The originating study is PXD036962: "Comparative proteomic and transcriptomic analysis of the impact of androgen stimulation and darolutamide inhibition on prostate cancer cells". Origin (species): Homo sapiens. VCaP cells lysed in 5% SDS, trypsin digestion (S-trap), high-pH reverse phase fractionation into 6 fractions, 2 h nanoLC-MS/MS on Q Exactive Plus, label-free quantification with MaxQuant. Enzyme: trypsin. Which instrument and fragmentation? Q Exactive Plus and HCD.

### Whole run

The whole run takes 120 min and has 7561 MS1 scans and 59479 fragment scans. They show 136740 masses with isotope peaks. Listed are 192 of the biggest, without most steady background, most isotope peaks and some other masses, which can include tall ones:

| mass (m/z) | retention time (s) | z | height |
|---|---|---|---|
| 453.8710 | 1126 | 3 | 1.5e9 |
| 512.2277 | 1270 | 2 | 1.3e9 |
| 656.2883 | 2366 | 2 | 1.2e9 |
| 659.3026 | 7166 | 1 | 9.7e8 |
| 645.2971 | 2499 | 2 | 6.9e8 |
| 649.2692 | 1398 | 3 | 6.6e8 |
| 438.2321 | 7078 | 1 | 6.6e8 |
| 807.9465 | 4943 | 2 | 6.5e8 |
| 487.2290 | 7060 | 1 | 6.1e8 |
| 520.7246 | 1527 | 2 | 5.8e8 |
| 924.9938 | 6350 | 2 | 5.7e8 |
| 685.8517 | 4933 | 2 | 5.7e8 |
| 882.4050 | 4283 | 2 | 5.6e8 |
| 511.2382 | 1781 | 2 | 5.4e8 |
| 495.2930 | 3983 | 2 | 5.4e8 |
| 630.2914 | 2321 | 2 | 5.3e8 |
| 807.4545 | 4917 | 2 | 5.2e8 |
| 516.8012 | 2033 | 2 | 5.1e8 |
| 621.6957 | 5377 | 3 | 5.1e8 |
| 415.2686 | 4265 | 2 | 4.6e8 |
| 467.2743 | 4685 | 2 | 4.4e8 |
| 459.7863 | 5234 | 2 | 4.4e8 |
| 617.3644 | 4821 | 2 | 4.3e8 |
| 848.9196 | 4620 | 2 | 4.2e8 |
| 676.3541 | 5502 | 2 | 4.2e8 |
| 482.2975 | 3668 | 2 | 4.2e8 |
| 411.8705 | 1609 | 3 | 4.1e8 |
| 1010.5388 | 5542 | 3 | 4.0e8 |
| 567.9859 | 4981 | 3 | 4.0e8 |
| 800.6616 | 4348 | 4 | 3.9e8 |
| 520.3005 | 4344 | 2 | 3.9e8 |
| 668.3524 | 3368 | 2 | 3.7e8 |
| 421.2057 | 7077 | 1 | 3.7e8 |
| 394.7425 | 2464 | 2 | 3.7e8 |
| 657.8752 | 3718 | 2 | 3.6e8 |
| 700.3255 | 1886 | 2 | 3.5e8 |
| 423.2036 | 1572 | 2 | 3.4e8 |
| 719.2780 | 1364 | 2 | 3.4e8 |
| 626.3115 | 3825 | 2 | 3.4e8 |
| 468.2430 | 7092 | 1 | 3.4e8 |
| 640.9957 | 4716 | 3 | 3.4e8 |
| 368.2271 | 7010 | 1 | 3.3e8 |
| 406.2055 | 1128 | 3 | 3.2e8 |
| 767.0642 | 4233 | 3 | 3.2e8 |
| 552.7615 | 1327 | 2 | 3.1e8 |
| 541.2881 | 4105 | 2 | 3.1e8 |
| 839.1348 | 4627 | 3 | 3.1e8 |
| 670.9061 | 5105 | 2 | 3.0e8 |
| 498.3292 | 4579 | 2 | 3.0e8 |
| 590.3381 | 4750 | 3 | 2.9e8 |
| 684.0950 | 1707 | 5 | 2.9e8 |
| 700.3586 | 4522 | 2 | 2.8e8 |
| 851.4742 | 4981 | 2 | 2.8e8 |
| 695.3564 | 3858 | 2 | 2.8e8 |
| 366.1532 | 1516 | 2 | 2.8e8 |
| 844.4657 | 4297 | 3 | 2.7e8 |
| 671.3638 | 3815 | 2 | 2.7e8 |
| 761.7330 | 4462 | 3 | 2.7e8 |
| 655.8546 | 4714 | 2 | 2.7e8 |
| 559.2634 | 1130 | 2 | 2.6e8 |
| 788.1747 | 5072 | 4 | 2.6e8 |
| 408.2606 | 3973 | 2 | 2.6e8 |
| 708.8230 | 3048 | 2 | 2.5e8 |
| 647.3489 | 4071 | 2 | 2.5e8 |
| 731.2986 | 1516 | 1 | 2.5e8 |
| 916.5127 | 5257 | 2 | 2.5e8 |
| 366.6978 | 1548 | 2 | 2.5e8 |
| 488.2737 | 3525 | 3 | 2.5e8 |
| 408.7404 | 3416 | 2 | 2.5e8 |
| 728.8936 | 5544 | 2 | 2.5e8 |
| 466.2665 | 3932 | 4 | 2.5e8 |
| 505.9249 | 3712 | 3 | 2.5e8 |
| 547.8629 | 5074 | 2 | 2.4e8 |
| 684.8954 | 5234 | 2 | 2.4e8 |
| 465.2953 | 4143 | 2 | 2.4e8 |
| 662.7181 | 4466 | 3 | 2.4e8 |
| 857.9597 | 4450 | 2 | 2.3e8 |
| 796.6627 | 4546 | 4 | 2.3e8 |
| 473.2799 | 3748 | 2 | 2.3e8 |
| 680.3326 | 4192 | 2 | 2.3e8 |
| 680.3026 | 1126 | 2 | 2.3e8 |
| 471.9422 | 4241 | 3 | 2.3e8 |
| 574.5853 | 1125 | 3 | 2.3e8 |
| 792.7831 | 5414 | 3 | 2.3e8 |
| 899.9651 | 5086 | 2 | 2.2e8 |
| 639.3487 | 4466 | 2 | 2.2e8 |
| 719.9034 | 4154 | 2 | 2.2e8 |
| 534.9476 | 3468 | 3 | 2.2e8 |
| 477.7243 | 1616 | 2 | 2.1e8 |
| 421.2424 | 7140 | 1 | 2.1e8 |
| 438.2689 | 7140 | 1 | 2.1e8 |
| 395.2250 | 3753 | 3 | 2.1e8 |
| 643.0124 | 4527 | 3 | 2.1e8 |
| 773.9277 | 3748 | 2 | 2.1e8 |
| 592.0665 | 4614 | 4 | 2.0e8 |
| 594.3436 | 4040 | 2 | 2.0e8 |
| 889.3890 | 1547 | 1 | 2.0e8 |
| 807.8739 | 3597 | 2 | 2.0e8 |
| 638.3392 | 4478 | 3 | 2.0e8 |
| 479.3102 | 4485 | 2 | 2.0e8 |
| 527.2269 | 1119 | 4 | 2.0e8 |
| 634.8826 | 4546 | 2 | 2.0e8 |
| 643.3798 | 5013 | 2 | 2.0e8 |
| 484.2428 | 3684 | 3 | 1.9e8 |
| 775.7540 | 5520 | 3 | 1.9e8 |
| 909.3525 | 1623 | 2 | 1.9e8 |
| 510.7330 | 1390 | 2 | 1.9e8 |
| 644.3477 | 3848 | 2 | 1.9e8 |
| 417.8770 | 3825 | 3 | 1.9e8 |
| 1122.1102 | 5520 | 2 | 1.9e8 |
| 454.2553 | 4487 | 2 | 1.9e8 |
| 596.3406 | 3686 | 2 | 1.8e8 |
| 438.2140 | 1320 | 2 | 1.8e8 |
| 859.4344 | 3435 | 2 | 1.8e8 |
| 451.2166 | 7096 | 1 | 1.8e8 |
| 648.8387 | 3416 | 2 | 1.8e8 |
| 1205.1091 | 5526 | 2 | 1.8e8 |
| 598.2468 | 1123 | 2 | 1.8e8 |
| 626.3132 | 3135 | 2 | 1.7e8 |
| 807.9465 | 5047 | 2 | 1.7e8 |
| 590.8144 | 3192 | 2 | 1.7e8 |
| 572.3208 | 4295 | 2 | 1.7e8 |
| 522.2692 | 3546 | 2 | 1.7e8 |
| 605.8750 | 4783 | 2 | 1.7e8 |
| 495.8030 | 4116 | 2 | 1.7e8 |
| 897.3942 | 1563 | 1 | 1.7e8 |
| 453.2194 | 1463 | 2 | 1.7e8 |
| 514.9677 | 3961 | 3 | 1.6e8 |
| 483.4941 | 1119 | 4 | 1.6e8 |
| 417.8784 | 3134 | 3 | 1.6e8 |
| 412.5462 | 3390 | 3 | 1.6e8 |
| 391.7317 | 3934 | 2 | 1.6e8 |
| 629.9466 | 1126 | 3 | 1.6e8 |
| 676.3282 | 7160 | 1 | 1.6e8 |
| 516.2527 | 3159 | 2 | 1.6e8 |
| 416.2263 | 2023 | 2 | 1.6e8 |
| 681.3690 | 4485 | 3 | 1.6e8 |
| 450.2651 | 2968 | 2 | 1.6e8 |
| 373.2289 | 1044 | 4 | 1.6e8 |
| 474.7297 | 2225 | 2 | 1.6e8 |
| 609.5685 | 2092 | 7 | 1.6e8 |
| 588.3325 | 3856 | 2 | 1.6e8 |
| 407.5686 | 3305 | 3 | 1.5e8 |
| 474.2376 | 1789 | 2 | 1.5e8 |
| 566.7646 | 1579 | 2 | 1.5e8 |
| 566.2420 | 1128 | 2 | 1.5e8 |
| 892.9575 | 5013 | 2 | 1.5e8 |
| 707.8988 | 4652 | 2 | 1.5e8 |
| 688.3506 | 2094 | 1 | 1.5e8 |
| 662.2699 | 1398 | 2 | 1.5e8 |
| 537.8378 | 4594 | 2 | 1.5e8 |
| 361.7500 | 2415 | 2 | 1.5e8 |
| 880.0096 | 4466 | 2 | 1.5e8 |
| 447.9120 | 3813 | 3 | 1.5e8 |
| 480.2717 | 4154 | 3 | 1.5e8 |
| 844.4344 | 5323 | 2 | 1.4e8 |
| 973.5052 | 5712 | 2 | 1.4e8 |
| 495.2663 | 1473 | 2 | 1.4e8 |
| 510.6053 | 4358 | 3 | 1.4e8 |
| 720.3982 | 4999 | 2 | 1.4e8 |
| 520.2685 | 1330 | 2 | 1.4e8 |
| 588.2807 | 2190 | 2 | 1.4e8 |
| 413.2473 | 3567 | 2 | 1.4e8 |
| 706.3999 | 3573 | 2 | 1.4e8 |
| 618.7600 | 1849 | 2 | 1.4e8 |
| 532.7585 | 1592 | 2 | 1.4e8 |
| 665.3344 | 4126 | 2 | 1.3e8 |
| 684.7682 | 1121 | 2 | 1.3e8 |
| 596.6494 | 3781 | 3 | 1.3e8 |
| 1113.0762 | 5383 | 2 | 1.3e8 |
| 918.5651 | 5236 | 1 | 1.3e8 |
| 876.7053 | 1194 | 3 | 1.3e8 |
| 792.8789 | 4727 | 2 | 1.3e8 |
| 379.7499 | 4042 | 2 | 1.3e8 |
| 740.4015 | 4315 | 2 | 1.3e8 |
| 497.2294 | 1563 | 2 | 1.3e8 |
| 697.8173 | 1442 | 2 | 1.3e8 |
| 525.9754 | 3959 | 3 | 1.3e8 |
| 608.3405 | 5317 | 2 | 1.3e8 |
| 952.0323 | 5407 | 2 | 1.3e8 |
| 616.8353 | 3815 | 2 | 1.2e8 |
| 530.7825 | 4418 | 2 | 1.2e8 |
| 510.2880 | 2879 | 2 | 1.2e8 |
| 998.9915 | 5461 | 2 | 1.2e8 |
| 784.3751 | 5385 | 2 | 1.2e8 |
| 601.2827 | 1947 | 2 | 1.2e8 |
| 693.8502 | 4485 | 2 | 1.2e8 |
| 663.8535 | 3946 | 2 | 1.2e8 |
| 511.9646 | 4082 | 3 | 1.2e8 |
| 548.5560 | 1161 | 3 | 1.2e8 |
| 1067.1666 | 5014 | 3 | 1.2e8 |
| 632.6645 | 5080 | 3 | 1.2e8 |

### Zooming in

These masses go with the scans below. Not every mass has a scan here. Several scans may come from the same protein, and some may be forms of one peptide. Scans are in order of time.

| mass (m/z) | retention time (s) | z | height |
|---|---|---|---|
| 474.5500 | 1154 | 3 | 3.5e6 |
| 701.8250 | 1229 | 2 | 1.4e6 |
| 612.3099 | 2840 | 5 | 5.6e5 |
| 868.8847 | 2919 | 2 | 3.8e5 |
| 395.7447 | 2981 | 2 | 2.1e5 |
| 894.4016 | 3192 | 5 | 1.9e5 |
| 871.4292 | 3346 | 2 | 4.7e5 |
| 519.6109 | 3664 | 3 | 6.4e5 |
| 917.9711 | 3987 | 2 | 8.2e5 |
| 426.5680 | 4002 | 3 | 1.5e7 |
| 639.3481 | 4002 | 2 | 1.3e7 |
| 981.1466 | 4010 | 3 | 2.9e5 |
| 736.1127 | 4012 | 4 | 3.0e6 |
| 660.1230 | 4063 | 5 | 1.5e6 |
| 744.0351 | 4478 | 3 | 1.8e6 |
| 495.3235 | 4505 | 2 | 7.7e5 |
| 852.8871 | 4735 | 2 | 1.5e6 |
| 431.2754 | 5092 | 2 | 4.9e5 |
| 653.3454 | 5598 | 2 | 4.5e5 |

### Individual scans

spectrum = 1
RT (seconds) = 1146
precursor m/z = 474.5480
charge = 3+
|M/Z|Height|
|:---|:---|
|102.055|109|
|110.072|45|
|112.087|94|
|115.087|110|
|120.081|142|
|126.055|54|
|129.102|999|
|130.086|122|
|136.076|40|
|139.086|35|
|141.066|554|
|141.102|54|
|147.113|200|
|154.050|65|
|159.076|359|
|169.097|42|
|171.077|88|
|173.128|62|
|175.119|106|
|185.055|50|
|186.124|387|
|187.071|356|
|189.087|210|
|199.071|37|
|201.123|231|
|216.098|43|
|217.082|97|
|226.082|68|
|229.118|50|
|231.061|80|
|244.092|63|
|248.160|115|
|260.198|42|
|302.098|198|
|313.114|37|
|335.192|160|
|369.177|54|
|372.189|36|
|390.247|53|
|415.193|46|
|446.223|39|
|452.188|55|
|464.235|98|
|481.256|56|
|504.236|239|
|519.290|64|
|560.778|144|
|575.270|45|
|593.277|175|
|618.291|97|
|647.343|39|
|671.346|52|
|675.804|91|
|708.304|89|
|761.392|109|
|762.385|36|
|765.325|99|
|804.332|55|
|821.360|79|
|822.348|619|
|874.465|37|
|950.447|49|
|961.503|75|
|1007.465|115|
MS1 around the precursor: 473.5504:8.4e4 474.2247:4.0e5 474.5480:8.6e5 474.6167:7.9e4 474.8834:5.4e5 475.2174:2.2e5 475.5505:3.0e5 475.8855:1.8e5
Leading candidate: ADDLGKGGN[Deamidated]EESTK (90%)
Source protein: Superoxide dismutase [Cu-Zn] (SOD1, P00441)
Fragment matches: 102.055 -> immonium E; 129.102 -> y1-H2O; 130.086 -> y1-NH3; 147.113 -> y1; 159.076 -> a2; 171.077 -> int(ST-H2O); 186.124 -> int(GK); 187.071 -> b2; 189.087 -> int(ST); 199.071 -> int(ES-H2O); 201.123 -> int(DL-CO); 217.082 -> int(ES); 229.118 -> int(DL); 231.061 -> int(DD); 248.160 -> y2; 302.098 -> b3; 335.192 -> y3; 415.193 -> b9++; 446.223 -> y4-H2O; 464.235 -> y4; 504.236 -> y10++; 560.778 -> y11++; 575.270 -> y5-H2O; 593.277 -> y5; 618.291 -> y12++; 675.804 -> y13++; 708.304 -> y6; 765.325 -> y7; 804.332 -> y8-H2O; 822.348 -> y8; 950.447 -> y9; 1007.465 -> y10

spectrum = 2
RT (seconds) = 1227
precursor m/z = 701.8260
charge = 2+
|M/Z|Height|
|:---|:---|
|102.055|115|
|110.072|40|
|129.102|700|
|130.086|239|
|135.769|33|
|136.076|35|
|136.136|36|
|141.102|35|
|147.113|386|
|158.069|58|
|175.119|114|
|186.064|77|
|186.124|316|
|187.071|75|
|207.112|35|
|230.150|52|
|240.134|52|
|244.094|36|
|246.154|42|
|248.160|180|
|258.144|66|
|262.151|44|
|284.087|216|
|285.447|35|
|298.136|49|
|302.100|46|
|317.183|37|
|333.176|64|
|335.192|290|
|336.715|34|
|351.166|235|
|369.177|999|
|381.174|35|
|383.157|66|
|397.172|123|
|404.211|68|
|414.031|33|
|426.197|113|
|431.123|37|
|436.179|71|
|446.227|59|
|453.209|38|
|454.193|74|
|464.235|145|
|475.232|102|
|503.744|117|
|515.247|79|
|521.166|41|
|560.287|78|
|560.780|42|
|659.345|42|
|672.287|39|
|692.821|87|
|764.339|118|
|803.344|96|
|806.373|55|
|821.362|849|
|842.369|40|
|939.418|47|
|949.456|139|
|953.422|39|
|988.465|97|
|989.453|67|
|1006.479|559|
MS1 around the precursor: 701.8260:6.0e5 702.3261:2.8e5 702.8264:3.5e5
Relative to scan 1, this peptide measures about 18.98 Da lighter. Recurring here: that scan's b2, y1, y2, y3 and y4.
Leading candidate: ADD[Dehydrated]LGKGGNEESTK (85%) or none of these (15%)
Source protein: Superoxide dismutase [Cu-Zn] (SOD1, P00441)
Fragment matches: 102.055 -> immonium E; 129.102 -> y1-H2O; 130.086 -> y1-NH3; 147.113 -> y1; 186.124 -> int(GK); 187.071 -> b2; 230.150 -> y2-H2O; 244.094 -> int(NE); 248.160 -> y2; 284.087 -> b3; 317.183 -> y3-H2O; 335.192 -> y3; 369.177 -> a4; 383.157 -> int(DD[Dehydrated]LG); 397.172 -> b4; 426.197 -> a5; 436.179 -> b5-H2O; 446.227 -> y4-H2O; 454.193 -> b5; 464.235 -> y4; 475.232 -> y9++; 503.744 -> y10++; 560.287 -> y11++; 692.821 -> prec-H2O++; 764.339 -> y7; 803.344 -> y8-H2O; 821.362 -> y8; 939.418 -> b10; 949.456 -> y9; 988.465 -> y10-H2O; 989.453 -> y10-NH3; 1006.479 -> y10

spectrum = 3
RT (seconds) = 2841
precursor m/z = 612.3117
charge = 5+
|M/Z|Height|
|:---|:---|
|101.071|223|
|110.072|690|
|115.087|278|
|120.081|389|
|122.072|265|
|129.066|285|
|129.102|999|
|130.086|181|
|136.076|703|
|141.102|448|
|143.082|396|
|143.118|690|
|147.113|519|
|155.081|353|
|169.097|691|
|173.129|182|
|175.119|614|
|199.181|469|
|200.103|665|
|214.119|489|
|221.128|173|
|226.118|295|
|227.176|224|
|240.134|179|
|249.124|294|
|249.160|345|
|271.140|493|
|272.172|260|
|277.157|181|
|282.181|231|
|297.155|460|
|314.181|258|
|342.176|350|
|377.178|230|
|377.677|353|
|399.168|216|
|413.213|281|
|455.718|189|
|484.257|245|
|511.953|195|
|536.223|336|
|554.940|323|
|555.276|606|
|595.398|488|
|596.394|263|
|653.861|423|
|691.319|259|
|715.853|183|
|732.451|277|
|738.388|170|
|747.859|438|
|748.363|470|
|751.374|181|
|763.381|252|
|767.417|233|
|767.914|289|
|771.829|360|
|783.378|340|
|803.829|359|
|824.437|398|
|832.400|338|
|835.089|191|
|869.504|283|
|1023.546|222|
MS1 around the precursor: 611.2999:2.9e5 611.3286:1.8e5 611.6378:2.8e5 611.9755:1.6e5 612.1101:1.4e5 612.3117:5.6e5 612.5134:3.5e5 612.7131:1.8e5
Leading candidate: GAAAAAAAPGPM[Oxidation]LGGGGDGGGGLNSVHHHPLLPR with an M+1 precursor (85%) or none of these (15%)
Source protein: AT-rich interactive domain-containing protein 1B (ARID1B, Q8NFD5)
Fragment matches: 101.071 -> a2; 110.072 -> immonium H; 129.066 -> b2; 175.119 -> y1; 200.103 -> b3; 214.119 -> int(AAA); 226.118 -> int(APG); 240.134 -> int(AAP); 271.140 -> b4; 272.172 -> y2; 297.155 -> int(AAPG); 314.181 -> a5; 342.176 -> b5; 399.168 -> int(PGPM[Oxidation]); 413.213 -> b6; 484.257 -> b7; 511.953 -> y14+++; 595.398 -> y5; 653.861 -> y11++; 732.451 -> y6; 767.417 -> y14++; 767.914 -> y14++ 13C; 824.437 -> y16++; 869.504 -> y7

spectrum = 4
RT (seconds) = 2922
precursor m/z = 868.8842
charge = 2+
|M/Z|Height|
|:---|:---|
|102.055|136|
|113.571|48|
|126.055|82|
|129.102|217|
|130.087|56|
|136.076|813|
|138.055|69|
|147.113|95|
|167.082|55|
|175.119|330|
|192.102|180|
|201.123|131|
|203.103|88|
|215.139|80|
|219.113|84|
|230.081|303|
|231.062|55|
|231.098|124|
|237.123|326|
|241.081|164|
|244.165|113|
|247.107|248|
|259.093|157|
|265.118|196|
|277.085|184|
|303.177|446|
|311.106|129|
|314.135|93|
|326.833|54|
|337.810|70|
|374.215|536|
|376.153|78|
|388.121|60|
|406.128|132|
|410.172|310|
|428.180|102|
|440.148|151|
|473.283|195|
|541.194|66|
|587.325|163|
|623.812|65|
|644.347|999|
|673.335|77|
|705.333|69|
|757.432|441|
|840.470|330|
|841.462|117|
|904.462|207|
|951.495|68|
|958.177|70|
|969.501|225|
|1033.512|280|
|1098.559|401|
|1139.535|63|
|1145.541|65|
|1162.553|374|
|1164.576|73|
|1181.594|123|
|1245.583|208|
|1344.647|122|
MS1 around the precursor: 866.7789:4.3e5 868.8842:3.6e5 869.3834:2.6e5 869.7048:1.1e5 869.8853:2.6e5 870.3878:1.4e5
Leading candidate: YTYM[Oxidation]EEM[Oxidation]LGNVAGAR (99%)
Source protein: Crooked neck-like protein 1 (CRNKL1, Q9BZJ0)
Fragment matches: 102.055 -> immonium E; 136.076 -> immonium Y; 175.119 -> y1; 231.098 -> int(EE-CO); 237.123 -> a2; 241.081 -> int(EE-H2O); 247.107 -> b2-H2O; 259.093 -> int(EE); 265.118 -> b2; 277.085 -> int(M[Oxidation]E); 303.177 -> y3; 311.106 -> int(YM[Oxidation]); 374.215 -> y4; 406.128 -> int(M[Oxidation]EE); 410.172 -> b3-H2O; 428.180 -> b3; 440.148 -> int(YM[Oxidation]E); 473.283 -> y5; 541.194 -> int(TYM[Oxidation]E); 587.325 -> y6; 644.347 -> y7; 757.432 -> y8; 840.470 -> y9-CH4SO; 904.462 -> y9; 1033.512 -> y10; 1098.559 -> y11-CH4SO; 1162.553 -> y11; 1245.583 -> y12-CH4SO

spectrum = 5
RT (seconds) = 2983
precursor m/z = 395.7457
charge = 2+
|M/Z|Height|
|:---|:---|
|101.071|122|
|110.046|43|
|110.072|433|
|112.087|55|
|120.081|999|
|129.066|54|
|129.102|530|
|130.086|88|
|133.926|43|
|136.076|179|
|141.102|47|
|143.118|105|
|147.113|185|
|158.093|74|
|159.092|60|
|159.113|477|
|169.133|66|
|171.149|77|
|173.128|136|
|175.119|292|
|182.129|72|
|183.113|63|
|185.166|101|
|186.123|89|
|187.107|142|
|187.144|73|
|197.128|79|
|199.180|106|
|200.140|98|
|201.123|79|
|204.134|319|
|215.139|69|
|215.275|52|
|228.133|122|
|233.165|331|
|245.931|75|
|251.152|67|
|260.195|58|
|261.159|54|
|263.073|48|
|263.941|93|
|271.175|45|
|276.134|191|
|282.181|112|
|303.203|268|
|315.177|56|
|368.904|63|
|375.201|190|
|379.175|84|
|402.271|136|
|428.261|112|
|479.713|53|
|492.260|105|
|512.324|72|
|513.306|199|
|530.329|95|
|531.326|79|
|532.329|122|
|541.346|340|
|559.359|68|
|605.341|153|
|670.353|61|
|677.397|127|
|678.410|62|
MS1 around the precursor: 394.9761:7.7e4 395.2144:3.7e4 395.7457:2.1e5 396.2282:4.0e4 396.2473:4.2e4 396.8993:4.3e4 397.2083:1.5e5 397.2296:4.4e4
Leading candidate: LFQVVGK (99%)
Source protein: Endosomal/lysosomal proton channel TMEM175 (TMEM175, Q9BSA9)
Fragment matches: 101.071 -> immonium Q; 120.081 -> immonium F; 129.102 -> y1-H2O; 130.086 -> y1-NH3; 147.113 -> y1; 186.123 -> y2-H2O; 187.107 -> y2-NH3; 204.134 -> y2; 233.165 -> a2; 261.159 -> b2; 303.203 -> y3; 375.201 -> int(FQV); 402.271 -> y4; 513.306 -> y5-NH3; 530.329 -> y5; 677.397 -> y6

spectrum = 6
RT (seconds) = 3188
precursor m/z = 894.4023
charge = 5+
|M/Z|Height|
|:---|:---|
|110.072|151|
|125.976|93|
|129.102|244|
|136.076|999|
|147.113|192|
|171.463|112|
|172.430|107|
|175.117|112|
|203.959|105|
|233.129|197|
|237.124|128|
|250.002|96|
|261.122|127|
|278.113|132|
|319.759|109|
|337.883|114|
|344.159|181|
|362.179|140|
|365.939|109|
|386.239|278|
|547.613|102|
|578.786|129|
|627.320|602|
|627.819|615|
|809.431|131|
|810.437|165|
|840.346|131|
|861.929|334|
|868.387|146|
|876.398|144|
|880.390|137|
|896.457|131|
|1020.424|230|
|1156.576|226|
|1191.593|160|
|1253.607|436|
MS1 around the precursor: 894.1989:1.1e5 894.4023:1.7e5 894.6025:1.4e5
Leading candidate: QIHM[Oxidation]VHKPDDDTDMYNTPYTYNAGLYN[Deamidated]PPYSAQSHPAAK (25%) or QIHM[Oxidation]VHKPDDDTDMYN[Deamidated]TPYTYNAGLYNPPYSAQSHPAAK (10%) or QIHM[Oxidation]VHKPDDDTDMYNTPYTYN[Deamidated]AGLYNPPYSAQSHPAAK (10%) or Q[Deamidated]IHM[Oxidation]VHKPDDDTDMYNTPYTYNAGLYNPPYSAQSHPAAK (10%) or none of these (45%)
Source protein: Sorbin and SH3 domain-containing protein 2 (SORBS2, O94875), if the peptide is right
Fragment matches, taking the likeliest candidate: 110.072 -> immonium H; 129.102 -> y1-H2O; 136.076 -> immonium Y; 147.113 -> y1; 233.129 -> int(PY-CO); 261.122 -> int(PY); 278.113 -> int(YN); 362.179 -> b3-NH3; 386.239 -> y4; 578.786 -> y11++; 627.320 -> y12++; 627.819 -> y12++ 13C; 809.431 -> y8; 840.346 -> b14++; 896.457 -> y9; 1020.424 -> b17-H2O++; 1156.576 -> y11; 1253.607 -> y12

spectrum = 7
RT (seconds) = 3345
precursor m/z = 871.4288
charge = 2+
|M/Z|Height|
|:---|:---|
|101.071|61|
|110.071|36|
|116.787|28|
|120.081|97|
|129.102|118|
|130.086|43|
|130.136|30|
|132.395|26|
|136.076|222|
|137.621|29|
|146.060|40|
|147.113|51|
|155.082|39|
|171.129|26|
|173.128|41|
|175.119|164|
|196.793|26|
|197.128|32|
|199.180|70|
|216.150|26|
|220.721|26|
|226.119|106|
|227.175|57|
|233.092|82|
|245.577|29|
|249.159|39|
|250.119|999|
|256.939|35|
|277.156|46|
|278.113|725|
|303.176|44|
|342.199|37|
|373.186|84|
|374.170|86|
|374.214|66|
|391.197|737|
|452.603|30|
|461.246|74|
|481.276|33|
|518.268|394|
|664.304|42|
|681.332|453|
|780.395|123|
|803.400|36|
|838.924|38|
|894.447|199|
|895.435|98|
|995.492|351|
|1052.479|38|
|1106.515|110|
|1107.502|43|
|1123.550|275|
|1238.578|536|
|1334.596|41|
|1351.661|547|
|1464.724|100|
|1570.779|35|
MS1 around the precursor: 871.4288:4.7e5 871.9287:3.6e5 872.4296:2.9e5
Leading candidate: NYILDQTNVYGSAQR (99%)
Source protein: Heterogeneous nuclear ribonucleoprotein U-like protein 1 (HNRNPUL1, Q9BUJ2)
Fragment matches: 101.071 -> immonium Q; 136.076 -> immonium Y; 175.119 -> y1; 199.180 -> int(IL-CO); 227.175 -> int(IL); 249.159 -> int(YI-CO); 250.119 -> a2; 277.156 -> int(YI); 278.113 -> b2; 303.176 -> y2; 342.199 -> int(ILD); 373.186 -> b3-H2O; 374.170 -> b3-NH3; 374.214 -> y3; 391.197 -> b3; 461.246 -> y4; 518.268 -> y5; 664.304 -> y6-NH3; 681.332 -> y6; 780.395 -> y7; 894.447 -> y8; 995.492 -> y9; 1106.515 -> y10-NH3; 1123.550 -> y10; 1238.578 -> y11; 1351.661 -> y12

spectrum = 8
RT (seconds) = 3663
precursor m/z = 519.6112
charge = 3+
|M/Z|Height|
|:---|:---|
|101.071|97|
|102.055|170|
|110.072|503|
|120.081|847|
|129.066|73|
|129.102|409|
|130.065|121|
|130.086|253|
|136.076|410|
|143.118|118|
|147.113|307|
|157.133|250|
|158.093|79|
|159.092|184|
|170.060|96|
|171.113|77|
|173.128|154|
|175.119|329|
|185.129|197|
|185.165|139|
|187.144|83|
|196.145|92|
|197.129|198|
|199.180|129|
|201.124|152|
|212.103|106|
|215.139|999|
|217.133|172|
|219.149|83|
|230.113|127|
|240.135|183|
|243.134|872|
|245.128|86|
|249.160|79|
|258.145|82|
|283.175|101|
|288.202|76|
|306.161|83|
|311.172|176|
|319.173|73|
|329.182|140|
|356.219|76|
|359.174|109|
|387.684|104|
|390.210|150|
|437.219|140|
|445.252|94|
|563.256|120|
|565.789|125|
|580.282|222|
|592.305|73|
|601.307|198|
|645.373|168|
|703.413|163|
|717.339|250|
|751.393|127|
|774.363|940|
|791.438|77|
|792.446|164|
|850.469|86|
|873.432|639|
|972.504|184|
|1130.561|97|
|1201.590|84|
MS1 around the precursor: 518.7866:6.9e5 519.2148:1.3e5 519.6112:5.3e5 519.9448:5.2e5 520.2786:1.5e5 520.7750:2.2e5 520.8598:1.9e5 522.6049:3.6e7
Leading candidate: LEIAGTVVGHW[Trp->Kynurenin]AGSR (90%)
Source protein: Constitutive coactivator of PPAR-gamma-like protein 1 (FAM120A, Q9NZB2)
Fragment matches: 101.071 -> int(AG-CO); 102.055 -> immonium E; 110.072 -> immonium H; 129.066 -> int(AG); 157.133 -> int(IA-CO); 158.093 -> y1-NH3; 159.092 -> immonium W; 173.128 -> int(TV-CO); 175.119 -> y1; 185.129 -> int(IA); 201.124 -> int(TV); 212.103 -> int(AGT-H2O); 215.139 -> a2; 230.113 -> int(AGT); 240.135 -> int(GTV-H2O); 243.134 -> b2; 245.128 -> y2-NH3; 258.145 -> int(GTV); 319.173 -> y3; 329.182 -> int(AGTV); 356.219 -> b3; 359.174 -> y6++; 387.684 -> y7++; 390.210 -> y4; 437.219 -> y8++; 563.256 -> y5-NH3; 565.789 -> y11++; 580.282 -> y5; 592.305 -> y12-H2O++; 601.307 -> y12++; 717.339 -> y6; 774.363 -> y7; 873.432 -> y8; 972.504 -> y9; 1130.561 -> y11; 1201.590 -> y12

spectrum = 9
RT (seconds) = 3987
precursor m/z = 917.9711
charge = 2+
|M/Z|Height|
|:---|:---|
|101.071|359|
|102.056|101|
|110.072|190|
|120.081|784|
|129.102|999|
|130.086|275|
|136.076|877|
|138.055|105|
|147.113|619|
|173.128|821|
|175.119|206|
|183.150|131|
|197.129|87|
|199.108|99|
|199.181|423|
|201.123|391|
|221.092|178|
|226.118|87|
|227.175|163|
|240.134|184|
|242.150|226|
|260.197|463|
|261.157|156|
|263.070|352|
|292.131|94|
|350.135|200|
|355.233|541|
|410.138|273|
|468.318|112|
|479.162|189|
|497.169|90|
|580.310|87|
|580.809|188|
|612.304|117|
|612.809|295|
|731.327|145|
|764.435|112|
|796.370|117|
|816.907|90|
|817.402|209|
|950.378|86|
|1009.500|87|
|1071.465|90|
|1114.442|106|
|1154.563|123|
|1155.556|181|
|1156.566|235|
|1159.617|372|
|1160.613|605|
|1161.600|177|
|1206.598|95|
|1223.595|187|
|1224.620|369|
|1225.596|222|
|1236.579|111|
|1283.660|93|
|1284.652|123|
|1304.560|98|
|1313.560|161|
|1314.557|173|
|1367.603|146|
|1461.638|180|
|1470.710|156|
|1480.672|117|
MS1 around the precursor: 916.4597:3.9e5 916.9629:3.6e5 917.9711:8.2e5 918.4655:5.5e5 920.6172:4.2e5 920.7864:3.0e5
Leading candidate: LIQLMEEIM[Oxidation]AEKENK (85%) or none of these (15%)
Source protein: Probable ATP-dependent RNA helicase DDX17 (DDX17, Q92841)
Fragment matches: 101.071 -> immonium Q; 102.056 -> immonium E; 129.102 -> y1-H2O; 130.086 -> y1-NH3; 147.113 -> y1; 199.181 -> a2; 227.175 -> b2; 261.157 -> y2; 355.233 -> b3; 468.318 -> b4; 796.370 -> y13-NH3++; 1236.579 -> y10

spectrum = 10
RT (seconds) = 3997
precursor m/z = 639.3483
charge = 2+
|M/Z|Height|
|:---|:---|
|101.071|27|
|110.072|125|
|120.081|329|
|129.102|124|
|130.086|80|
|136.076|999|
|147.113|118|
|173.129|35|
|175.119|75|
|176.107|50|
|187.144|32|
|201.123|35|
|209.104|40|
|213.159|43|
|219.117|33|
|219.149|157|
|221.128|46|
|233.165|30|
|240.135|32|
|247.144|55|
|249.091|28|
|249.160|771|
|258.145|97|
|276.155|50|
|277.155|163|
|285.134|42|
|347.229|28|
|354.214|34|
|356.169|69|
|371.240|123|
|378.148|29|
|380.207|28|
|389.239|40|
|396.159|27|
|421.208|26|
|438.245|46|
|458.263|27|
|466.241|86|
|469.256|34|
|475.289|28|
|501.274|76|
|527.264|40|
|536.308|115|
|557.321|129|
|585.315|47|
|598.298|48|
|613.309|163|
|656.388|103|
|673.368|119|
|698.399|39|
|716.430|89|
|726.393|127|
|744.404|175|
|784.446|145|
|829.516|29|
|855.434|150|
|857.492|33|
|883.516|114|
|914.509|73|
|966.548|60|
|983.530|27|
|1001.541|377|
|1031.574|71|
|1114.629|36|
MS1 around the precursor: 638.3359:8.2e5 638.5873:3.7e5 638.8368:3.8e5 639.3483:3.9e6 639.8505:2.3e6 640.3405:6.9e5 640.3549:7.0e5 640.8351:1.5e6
Leading candidate: YLSGIAHFLEK (99%)
Source protein: Mitochondrial-processing peptidase subunit alpha (PMPCA, Q10713)
Fragment matches: 110.072 -> immonium H; 120.081 -> immonium F; 129.102 -> y1-H2O; 130.086 -> y1-NH3; 136.076 -> immonium Y; 147.113 -> y1; 173.129 -> int(LS-CO); 201.123 -> int(LS); 209.104 -> int(AH); 249.160 -> a2; 258.145 -> y2-H2O; 276.155 -> y2; 277.155 -> b2; 285.134 -> int(HF); 356.169 -> int(AHF); 389.239 -> y3; 421.208 -> b4; 469.256 -> int(IAHF); 501.274 -> y9++; 527.264 -> int(HFLE); 536.308 -> y4; 673.368 -> y5; 726.393 -> y6-H2O; 744.404 -> y6; 857.492 -> y7; 914.509 -> y8; 983.530 -> y9-H2O; 1001.541 -> y9; 1114.629 -> y10

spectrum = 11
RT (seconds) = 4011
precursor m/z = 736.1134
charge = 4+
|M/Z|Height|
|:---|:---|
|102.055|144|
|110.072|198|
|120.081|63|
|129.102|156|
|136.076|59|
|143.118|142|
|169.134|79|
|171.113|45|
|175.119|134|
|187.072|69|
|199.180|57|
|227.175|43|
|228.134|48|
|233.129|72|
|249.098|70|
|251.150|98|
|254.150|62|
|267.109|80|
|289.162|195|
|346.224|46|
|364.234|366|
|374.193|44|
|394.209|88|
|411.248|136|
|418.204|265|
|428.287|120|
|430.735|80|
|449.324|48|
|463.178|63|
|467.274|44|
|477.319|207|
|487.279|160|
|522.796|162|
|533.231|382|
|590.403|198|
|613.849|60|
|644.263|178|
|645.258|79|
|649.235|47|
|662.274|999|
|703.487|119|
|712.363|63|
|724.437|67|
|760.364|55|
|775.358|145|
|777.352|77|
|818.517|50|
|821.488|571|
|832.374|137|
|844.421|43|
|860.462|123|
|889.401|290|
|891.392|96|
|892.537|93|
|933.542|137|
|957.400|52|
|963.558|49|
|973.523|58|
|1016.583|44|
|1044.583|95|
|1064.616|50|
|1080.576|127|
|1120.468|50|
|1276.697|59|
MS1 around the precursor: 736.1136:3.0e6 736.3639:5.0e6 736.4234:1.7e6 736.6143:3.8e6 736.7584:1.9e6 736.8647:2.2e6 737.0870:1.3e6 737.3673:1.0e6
Leading candidate: LLHLLLDDM[Oxidation]PVKPYSDGEGGIEDENR (99%)
Source protein: Nuclear pore complex protein Nup205 (NUP205, Q92621)
Fragment matches: 102.055 -> immonium E; 110.072 -> immonium H; 136.076 -> immonium Y; 143.118 -> int(GI-CO); 171.113 -> int(GI); 175.119 -> y1; 187.072 -> int(GE); 199.180 -> a2; 227.175 -> b2; 228.134 -> int(GGI); 251.150 -> int(LH); 289.162 -> y2; 346.224 -> b3-H2O; 364.234 -> b3; 418.204 -> y3; 449.324 -> a4; 467.274 -> b8++; 477.319 -> b4; 533.231 -> y4; 590.403 -> b5; 644.263 -> y5-H2O; 662.274 -> y5; 703.487 -> b6; 775.358 -> y6; 818.517 -> b7; 832.374 -> y7; 889.401 -> y8; 933.542 -> b8; 1016.583 -> b9-CH4SO; 1080.576 -> b9; 1276.697 -> b11
Probable co-eluting peptide: SLHSAGPPLLAVTAAPPAQPLAK [z=3] - 428.287 -> y4; 724.437 -> y7; 821.488 -> y8; 860.462 -> b9; 963.558 -> y10; 1044.583 -> b11; 1064.616 -> y11

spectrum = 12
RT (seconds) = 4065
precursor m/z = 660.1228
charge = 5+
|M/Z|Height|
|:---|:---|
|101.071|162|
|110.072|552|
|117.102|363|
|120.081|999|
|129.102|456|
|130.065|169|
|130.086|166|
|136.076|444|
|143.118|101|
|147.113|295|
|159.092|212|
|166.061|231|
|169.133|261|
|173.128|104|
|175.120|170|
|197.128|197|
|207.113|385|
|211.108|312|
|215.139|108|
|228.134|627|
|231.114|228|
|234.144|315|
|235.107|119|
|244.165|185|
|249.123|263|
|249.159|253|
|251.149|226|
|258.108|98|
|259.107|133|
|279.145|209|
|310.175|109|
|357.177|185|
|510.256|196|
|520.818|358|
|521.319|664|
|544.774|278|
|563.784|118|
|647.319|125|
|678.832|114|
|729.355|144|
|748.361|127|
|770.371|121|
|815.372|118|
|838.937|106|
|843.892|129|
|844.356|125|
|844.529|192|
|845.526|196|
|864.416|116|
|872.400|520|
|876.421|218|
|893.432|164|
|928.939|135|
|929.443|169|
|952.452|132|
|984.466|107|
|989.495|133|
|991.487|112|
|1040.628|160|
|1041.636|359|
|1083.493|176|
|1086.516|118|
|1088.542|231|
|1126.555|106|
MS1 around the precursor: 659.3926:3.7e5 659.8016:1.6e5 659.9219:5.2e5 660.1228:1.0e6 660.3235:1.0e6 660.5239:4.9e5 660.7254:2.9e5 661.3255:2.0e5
Leading candidate: VQEFNSGLLHWQLGGGDTTEHIQTHFESK with an M+1 precursor (85%) or none of these (15%)
Source protein: AT-rich interactive domain-containing protein 1B (ARID1B, Q8NFD5)
Fragment matches: 101.071 -> immonium Q; 110.072 -> immonium H; 120.081 -> immonium F; 129.102 -> y1-H2O; 130.086 -> y1-NH3; 147.113 -> y1; 159.092 -> immonium W; 211.108 -> b2-NH3; 228.134 -> b2; 234.144 -> y2; 251.149 -> int(LH); 258.108 -> int(QE); 357.177 -> b3; 510.256 -> y4; 563.784 -> y9++; 647.319 -> y5; 678.832 -> y11++; 729.355 -> y12++; 748.361 -> y6; 815.372 -> y14++; 843.892 -> y15++; 864.416 -> y23+++; 872.400 -> y16++; 876.421 -> y7; 893.432 -> y24+++; 928.939 -> y17++; 929.443 -> b25+++; 984.466 -> y18-NH3++; 989.495 -> y8; 1126.555 -> y9

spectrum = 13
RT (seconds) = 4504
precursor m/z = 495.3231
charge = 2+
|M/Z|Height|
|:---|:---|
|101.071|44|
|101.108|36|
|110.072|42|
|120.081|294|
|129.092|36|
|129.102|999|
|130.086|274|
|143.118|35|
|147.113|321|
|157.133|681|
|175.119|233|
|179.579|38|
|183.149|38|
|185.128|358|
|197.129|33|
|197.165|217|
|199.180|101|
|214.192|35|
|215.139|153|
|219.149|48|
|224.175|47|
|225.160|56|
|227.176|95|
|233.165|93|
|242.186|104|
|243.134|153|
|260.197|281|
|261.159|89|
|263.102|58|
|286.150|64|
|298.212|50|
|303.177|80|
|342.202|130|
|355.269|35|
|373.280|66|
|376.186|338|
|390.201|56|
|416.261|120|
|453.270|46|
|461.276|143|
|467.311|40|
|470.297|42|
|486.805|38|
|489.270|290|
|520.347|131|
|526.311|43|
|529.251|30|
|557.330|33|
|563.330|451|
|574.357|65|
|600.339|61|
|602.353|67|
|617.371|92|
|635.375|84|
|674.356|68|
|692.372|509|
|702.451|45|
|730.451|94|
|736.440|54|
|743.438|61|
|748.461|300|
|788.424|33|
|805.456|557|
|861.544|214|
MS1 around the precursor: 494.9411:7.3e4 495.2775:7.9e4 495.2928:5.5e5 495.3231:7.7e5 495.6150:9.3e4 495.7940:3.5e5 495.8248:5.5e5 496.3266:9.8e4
Leading candidate: KLLDFILK (90%) or KLLDFLIK (10%)
Source protein: Nuclear pore complex protein Nup205 (NUP205, Q92621) (or a close relative)
Fragment matches, taking the likeliest candidate: 101.108 -> a1; 120.081 -> immonium F; 129.102 -> y1-H2O; 130.086 -> y1-NH3; 147.113 -> y1; 214.192 -> a2; 224.175 -> b2-H2O; 225.160 -> b2-NH3; 242.186 -> b2; 260.197 -> y2; 342.202 -> int(LLD); 355.269 -> b3; 373.280 -> y3; 376.186 -> int(LDF); 453.270 -> b4-NH3; 470.297 -> b4; 486.805 -> prec-NH3++; 489.270 -> int(LLDF); 520.347 -> y4; 600.339 -> b5-NH3; 617.371 -> b5; 635.375 -> y5; 702.451 -> a6; 730.451 -> b6; 748.461 -> y6; 861.544 -> y7
Probable co-eluting peptide: ALLEFLQR [z=2] - 175.119 -> y1; 185.128 -> b2; 298.212 -> b3; 303.177 -> y2; 416.261 -> y3; 563.330 -> y4; 692.372 -> y5; 805.456 -> y6

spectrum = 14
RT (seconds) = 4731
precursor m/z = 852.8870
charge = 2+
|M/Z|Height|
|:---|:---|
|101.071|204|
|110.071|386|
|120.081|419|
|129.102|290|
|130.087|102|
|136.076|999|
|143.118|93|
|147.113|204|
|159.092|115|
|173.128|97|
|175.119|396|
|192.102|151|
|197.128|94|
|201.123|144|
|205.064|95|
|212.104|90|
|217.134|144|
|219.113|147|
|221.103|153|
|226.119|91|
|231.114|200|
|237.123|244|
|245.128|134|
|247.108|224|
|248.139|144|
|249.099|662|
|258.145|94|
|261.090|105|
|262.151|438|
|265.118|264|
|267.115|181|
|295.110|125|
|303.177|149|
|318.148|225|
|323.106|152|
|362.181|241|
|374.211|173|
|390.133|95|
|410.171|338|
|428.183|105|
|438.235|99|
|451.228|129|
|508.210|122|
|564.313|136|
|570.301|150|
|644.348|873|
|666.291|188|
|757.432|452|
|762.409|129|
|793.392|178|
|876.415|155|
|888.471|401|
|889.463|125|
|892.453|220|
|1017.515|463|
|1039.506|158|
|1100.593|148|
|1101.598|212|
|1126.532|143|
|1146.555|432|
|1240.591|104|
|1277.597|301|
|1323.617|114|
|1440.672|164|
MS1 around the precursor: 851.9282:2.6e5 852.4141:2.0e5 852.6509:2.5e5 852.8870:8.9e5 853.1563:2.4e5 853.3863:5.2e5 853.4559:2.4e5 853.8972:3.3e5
Against scan 4, this peptide measures about 31.99 Da lighter. The peaks in common include scan 4's b2, b3, y1, y3, y4, y7 and y8.
Leading candidate: YTYMEEMLGNVAGAR (99%)
Source protein: Crooked neck-like protein 1 (CRNKL1, Q9BZJ0)
Fragment matches: 136.076 -> immonium Y; 175.119 -> y1; 237.123 -> a2; 247.108 -> b2-H2O; 261.090 -> int(ME); 265.118 -> b2; 267.115 -> int(YM-CO); 295.110 -> int(YM); 303.177 -> y3; 374.211 -> y4; 390.133 -> int(MEE); 410.171 -> b3-H2O; 428.183 -> b3; 570.301 -> y6-NH3; 644.348 -> y7; 757.432 -> y8; 888.471 -> y9; 1017.515 -> y10; 1146.555 -> y11; 1277.597 -> y12; 1440.672 -> y13

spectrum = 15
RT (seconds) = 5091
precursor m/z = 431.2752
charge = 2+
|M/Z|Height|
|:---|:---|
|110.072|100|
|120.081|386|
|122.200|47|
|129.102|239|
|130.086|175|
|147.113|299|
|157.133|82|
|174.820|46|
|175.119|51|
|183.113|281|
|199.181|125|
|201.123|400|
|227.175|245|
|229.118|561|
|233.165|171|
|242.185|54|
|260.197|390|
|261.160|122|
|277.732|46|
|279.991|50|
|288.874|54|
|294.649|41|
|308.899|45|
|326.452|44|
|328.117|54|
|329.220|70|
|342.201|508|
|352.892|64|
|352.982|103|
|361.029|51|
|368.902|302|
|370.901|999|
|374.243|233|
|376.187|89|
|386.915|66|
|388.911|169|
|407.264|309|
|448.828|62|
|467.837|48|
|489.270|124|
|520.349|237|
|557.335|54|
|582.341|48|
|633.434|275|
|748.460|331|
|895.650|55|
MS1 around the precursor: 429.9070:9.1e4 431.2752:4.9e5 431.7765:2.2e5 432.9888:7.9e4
Against scan 13, the neutral mass is about 128.10 Da lighter. Recurring here: scan 13's y1, y2, y4 and y6. Shifted by that mass: that scan's b3 to 227.175 (b2 here), b4 to 342.201 (b3 here), b5 to 489.270 (b4 here).
Leading candidate: LLDFILK (90%) or LLDFLIK (10%)
Source protein: Nuclear pore complex protein Nup205 (NUP205, Q92621) (or a close relative)
Fragment matches, taking the likeliest candidate: 120.081 -> immonium F; 129.102 -> y1-H2O; 130.086 -> y1-NH3; 147.113 -> y1; 199.181 -> a2; 227.175 -> b2; 242.185 -> y2-H2O; 260.197 -> y2; 342.201 -> b3; 374.243 -> int(FIL); 376.187 -> int(LDF); 489.270 -> b4; 520.349 -> y4; 748.460 -> y6

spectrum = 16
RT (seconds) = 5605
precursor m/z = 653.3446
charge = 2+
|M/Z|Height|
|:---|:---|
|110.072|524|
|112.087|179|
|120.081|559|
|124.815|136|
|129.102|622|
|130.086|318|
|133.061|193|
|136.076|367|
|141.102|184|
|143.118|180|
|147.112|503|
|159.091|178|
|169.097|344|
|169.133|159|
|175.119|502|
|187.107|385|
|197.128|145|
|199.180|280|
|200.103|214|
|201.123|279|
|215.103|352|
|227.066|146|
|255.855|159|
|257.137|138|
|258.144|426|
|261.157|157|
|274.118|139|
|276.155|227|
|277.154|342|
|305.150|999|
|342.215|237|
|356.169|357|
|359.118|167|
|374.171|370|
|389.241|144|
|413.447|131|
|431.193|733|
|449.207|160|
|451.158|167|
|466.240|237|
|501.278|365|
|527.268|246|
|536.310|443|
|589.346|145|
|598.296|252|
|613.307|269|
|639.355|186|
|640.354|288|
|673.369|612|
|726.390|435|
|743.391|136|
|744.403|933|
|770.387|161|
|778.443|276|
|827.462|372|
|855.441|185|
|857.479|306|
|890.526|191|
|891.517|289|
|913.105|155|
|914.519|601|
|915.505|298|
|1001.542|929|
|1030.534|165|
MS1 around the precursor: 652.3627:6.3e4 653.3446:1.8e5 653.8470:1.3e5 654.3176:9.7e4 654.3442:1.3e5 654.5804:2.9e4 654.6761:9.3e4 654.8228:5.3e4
Relative to scan 10, the neutral mass is about 27.99 Da heavier. Recurring here: that scan's y3, y4, y5, y6, y7, y8, y9 and y9++. Moved by the same mass: that scan's b2 to 305.150, b4 to 449.207.
Leading candidate: [Formyl]-YLSGIAHFLEK (85%) or none of these (15%)
Source protein: Mitochondrial-processing peptidase subunit alpha (PMPCA, Q10713)
Fragment matches: 110.072 -> immonium H; 120.081 -> immonium F; 129.102 -> y1-H2O; 130.086 -> y1-NH3; 136.076 -> immonium Y; 147.112 -> y1; 201.123 -> int(LS); 258.144 -> y2-H2O; 276.155 -> y2; 277.154 -> a2; 305.150 -> b2; 374.171 -> b3-H2O; 389.241 -> y3; 431.193 -> b4-H2O; 449.207 -> b4; 501.278 -> y9++; 536.310 -> y4; 673.369 -> y5; 726.390 -> y6-H2O; 744.403 -> y6; 770.387 -> b7; 857.479 -> y7; 914.519 -> y8; 1001.542 -> y9; 1030.534 -> b9

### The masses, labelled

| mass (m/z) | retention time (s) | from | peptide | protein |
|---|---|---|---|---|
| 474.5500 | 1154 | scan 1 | ADDLGKGGN[Deamidated]EESTK | SOD1 |
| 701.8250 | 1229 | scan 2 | ADD[Dehydrated]LGKGGNEESTK | SOD1 |
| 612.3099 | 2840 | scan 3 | GAAAAAAAPGPM[Oxidation]LGGGGDGGGGLNSVHHHPLLPR with an M+1 precursor | ARID1B |
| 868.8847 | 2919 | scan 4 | YTYM[Oxidation]EEM[Oxidation]LGNVAGAR | CRNKL1 |
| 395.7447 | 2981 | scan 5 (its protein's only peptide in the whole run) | LFQVVGK | TMEM175 (rests on one peptide) |
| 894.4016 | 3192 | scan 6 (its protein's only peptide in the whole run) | QIHM[Oxidation]VHKPDDDTDMYNTPYTYNAGLYN[Deamidated]PPYSAQSHPAAK (only a guess) | SORBS2, if the peptide is right (rests on one peptide) |
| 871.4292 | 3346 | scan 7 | NYILDQTNVYGSAQR | HNRNPUL1 |
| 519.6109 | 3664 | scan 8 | LEIAGTVVGHW[Trp->Kynurenin]AGSR | FAM120A |
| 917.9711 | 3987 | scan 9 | LIQLMEEIM[Oxidation]AEKENK | DDX17 |
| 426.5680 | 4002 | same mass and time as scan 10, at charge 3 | YLSGIAHFLEK | PMPCA |
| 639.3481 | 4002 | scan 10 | YLSGIAHFLEK | PMPCA |
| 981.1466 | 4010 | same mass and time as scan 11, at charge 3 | LLHLLLDDM[Oxidation]PVKPYSDGEGGIEDENR | NUP205 |
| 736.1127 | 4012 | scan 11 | LLHLLLDDM[Oxidation]PVKPYSDGEGGIEDENR | NUP205 |
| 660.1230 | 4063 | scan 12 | VQEFNSGLLHWQLGGGDTTEHIQTHFESK with an M+1 precursor | ARID1B |
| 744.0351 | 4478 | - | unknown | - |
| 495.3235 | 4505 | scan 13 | KLLDFILK | NUP205 (or a close relative) |
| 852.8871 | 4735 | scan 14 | YTYMEEMLGNVAGAR | CRNKL1 |
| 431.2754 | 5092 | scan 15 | LLDFILK | NUP205 (or a close relative) |
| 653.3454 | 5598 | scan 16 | [Formyl]-YLSGIAHFLEK | PMPCA |

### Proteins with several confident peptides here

- Scans 3 and 12: 2 peptides of AT-rich interactive domain-containing protein 1B (ARID1B, Q8NFD5). These scans cover residues 46-79 and 1879-1907 of its 2319 residues.
- Scans 11, 13 and 15: 3 peptides of Nuclear pore complex protein Nup205 (NUP205, Q92621). These scans cover residues 1139-1164 and 1402-1409 of its 2012 residues. 2 of the peptides could also come from a close relative.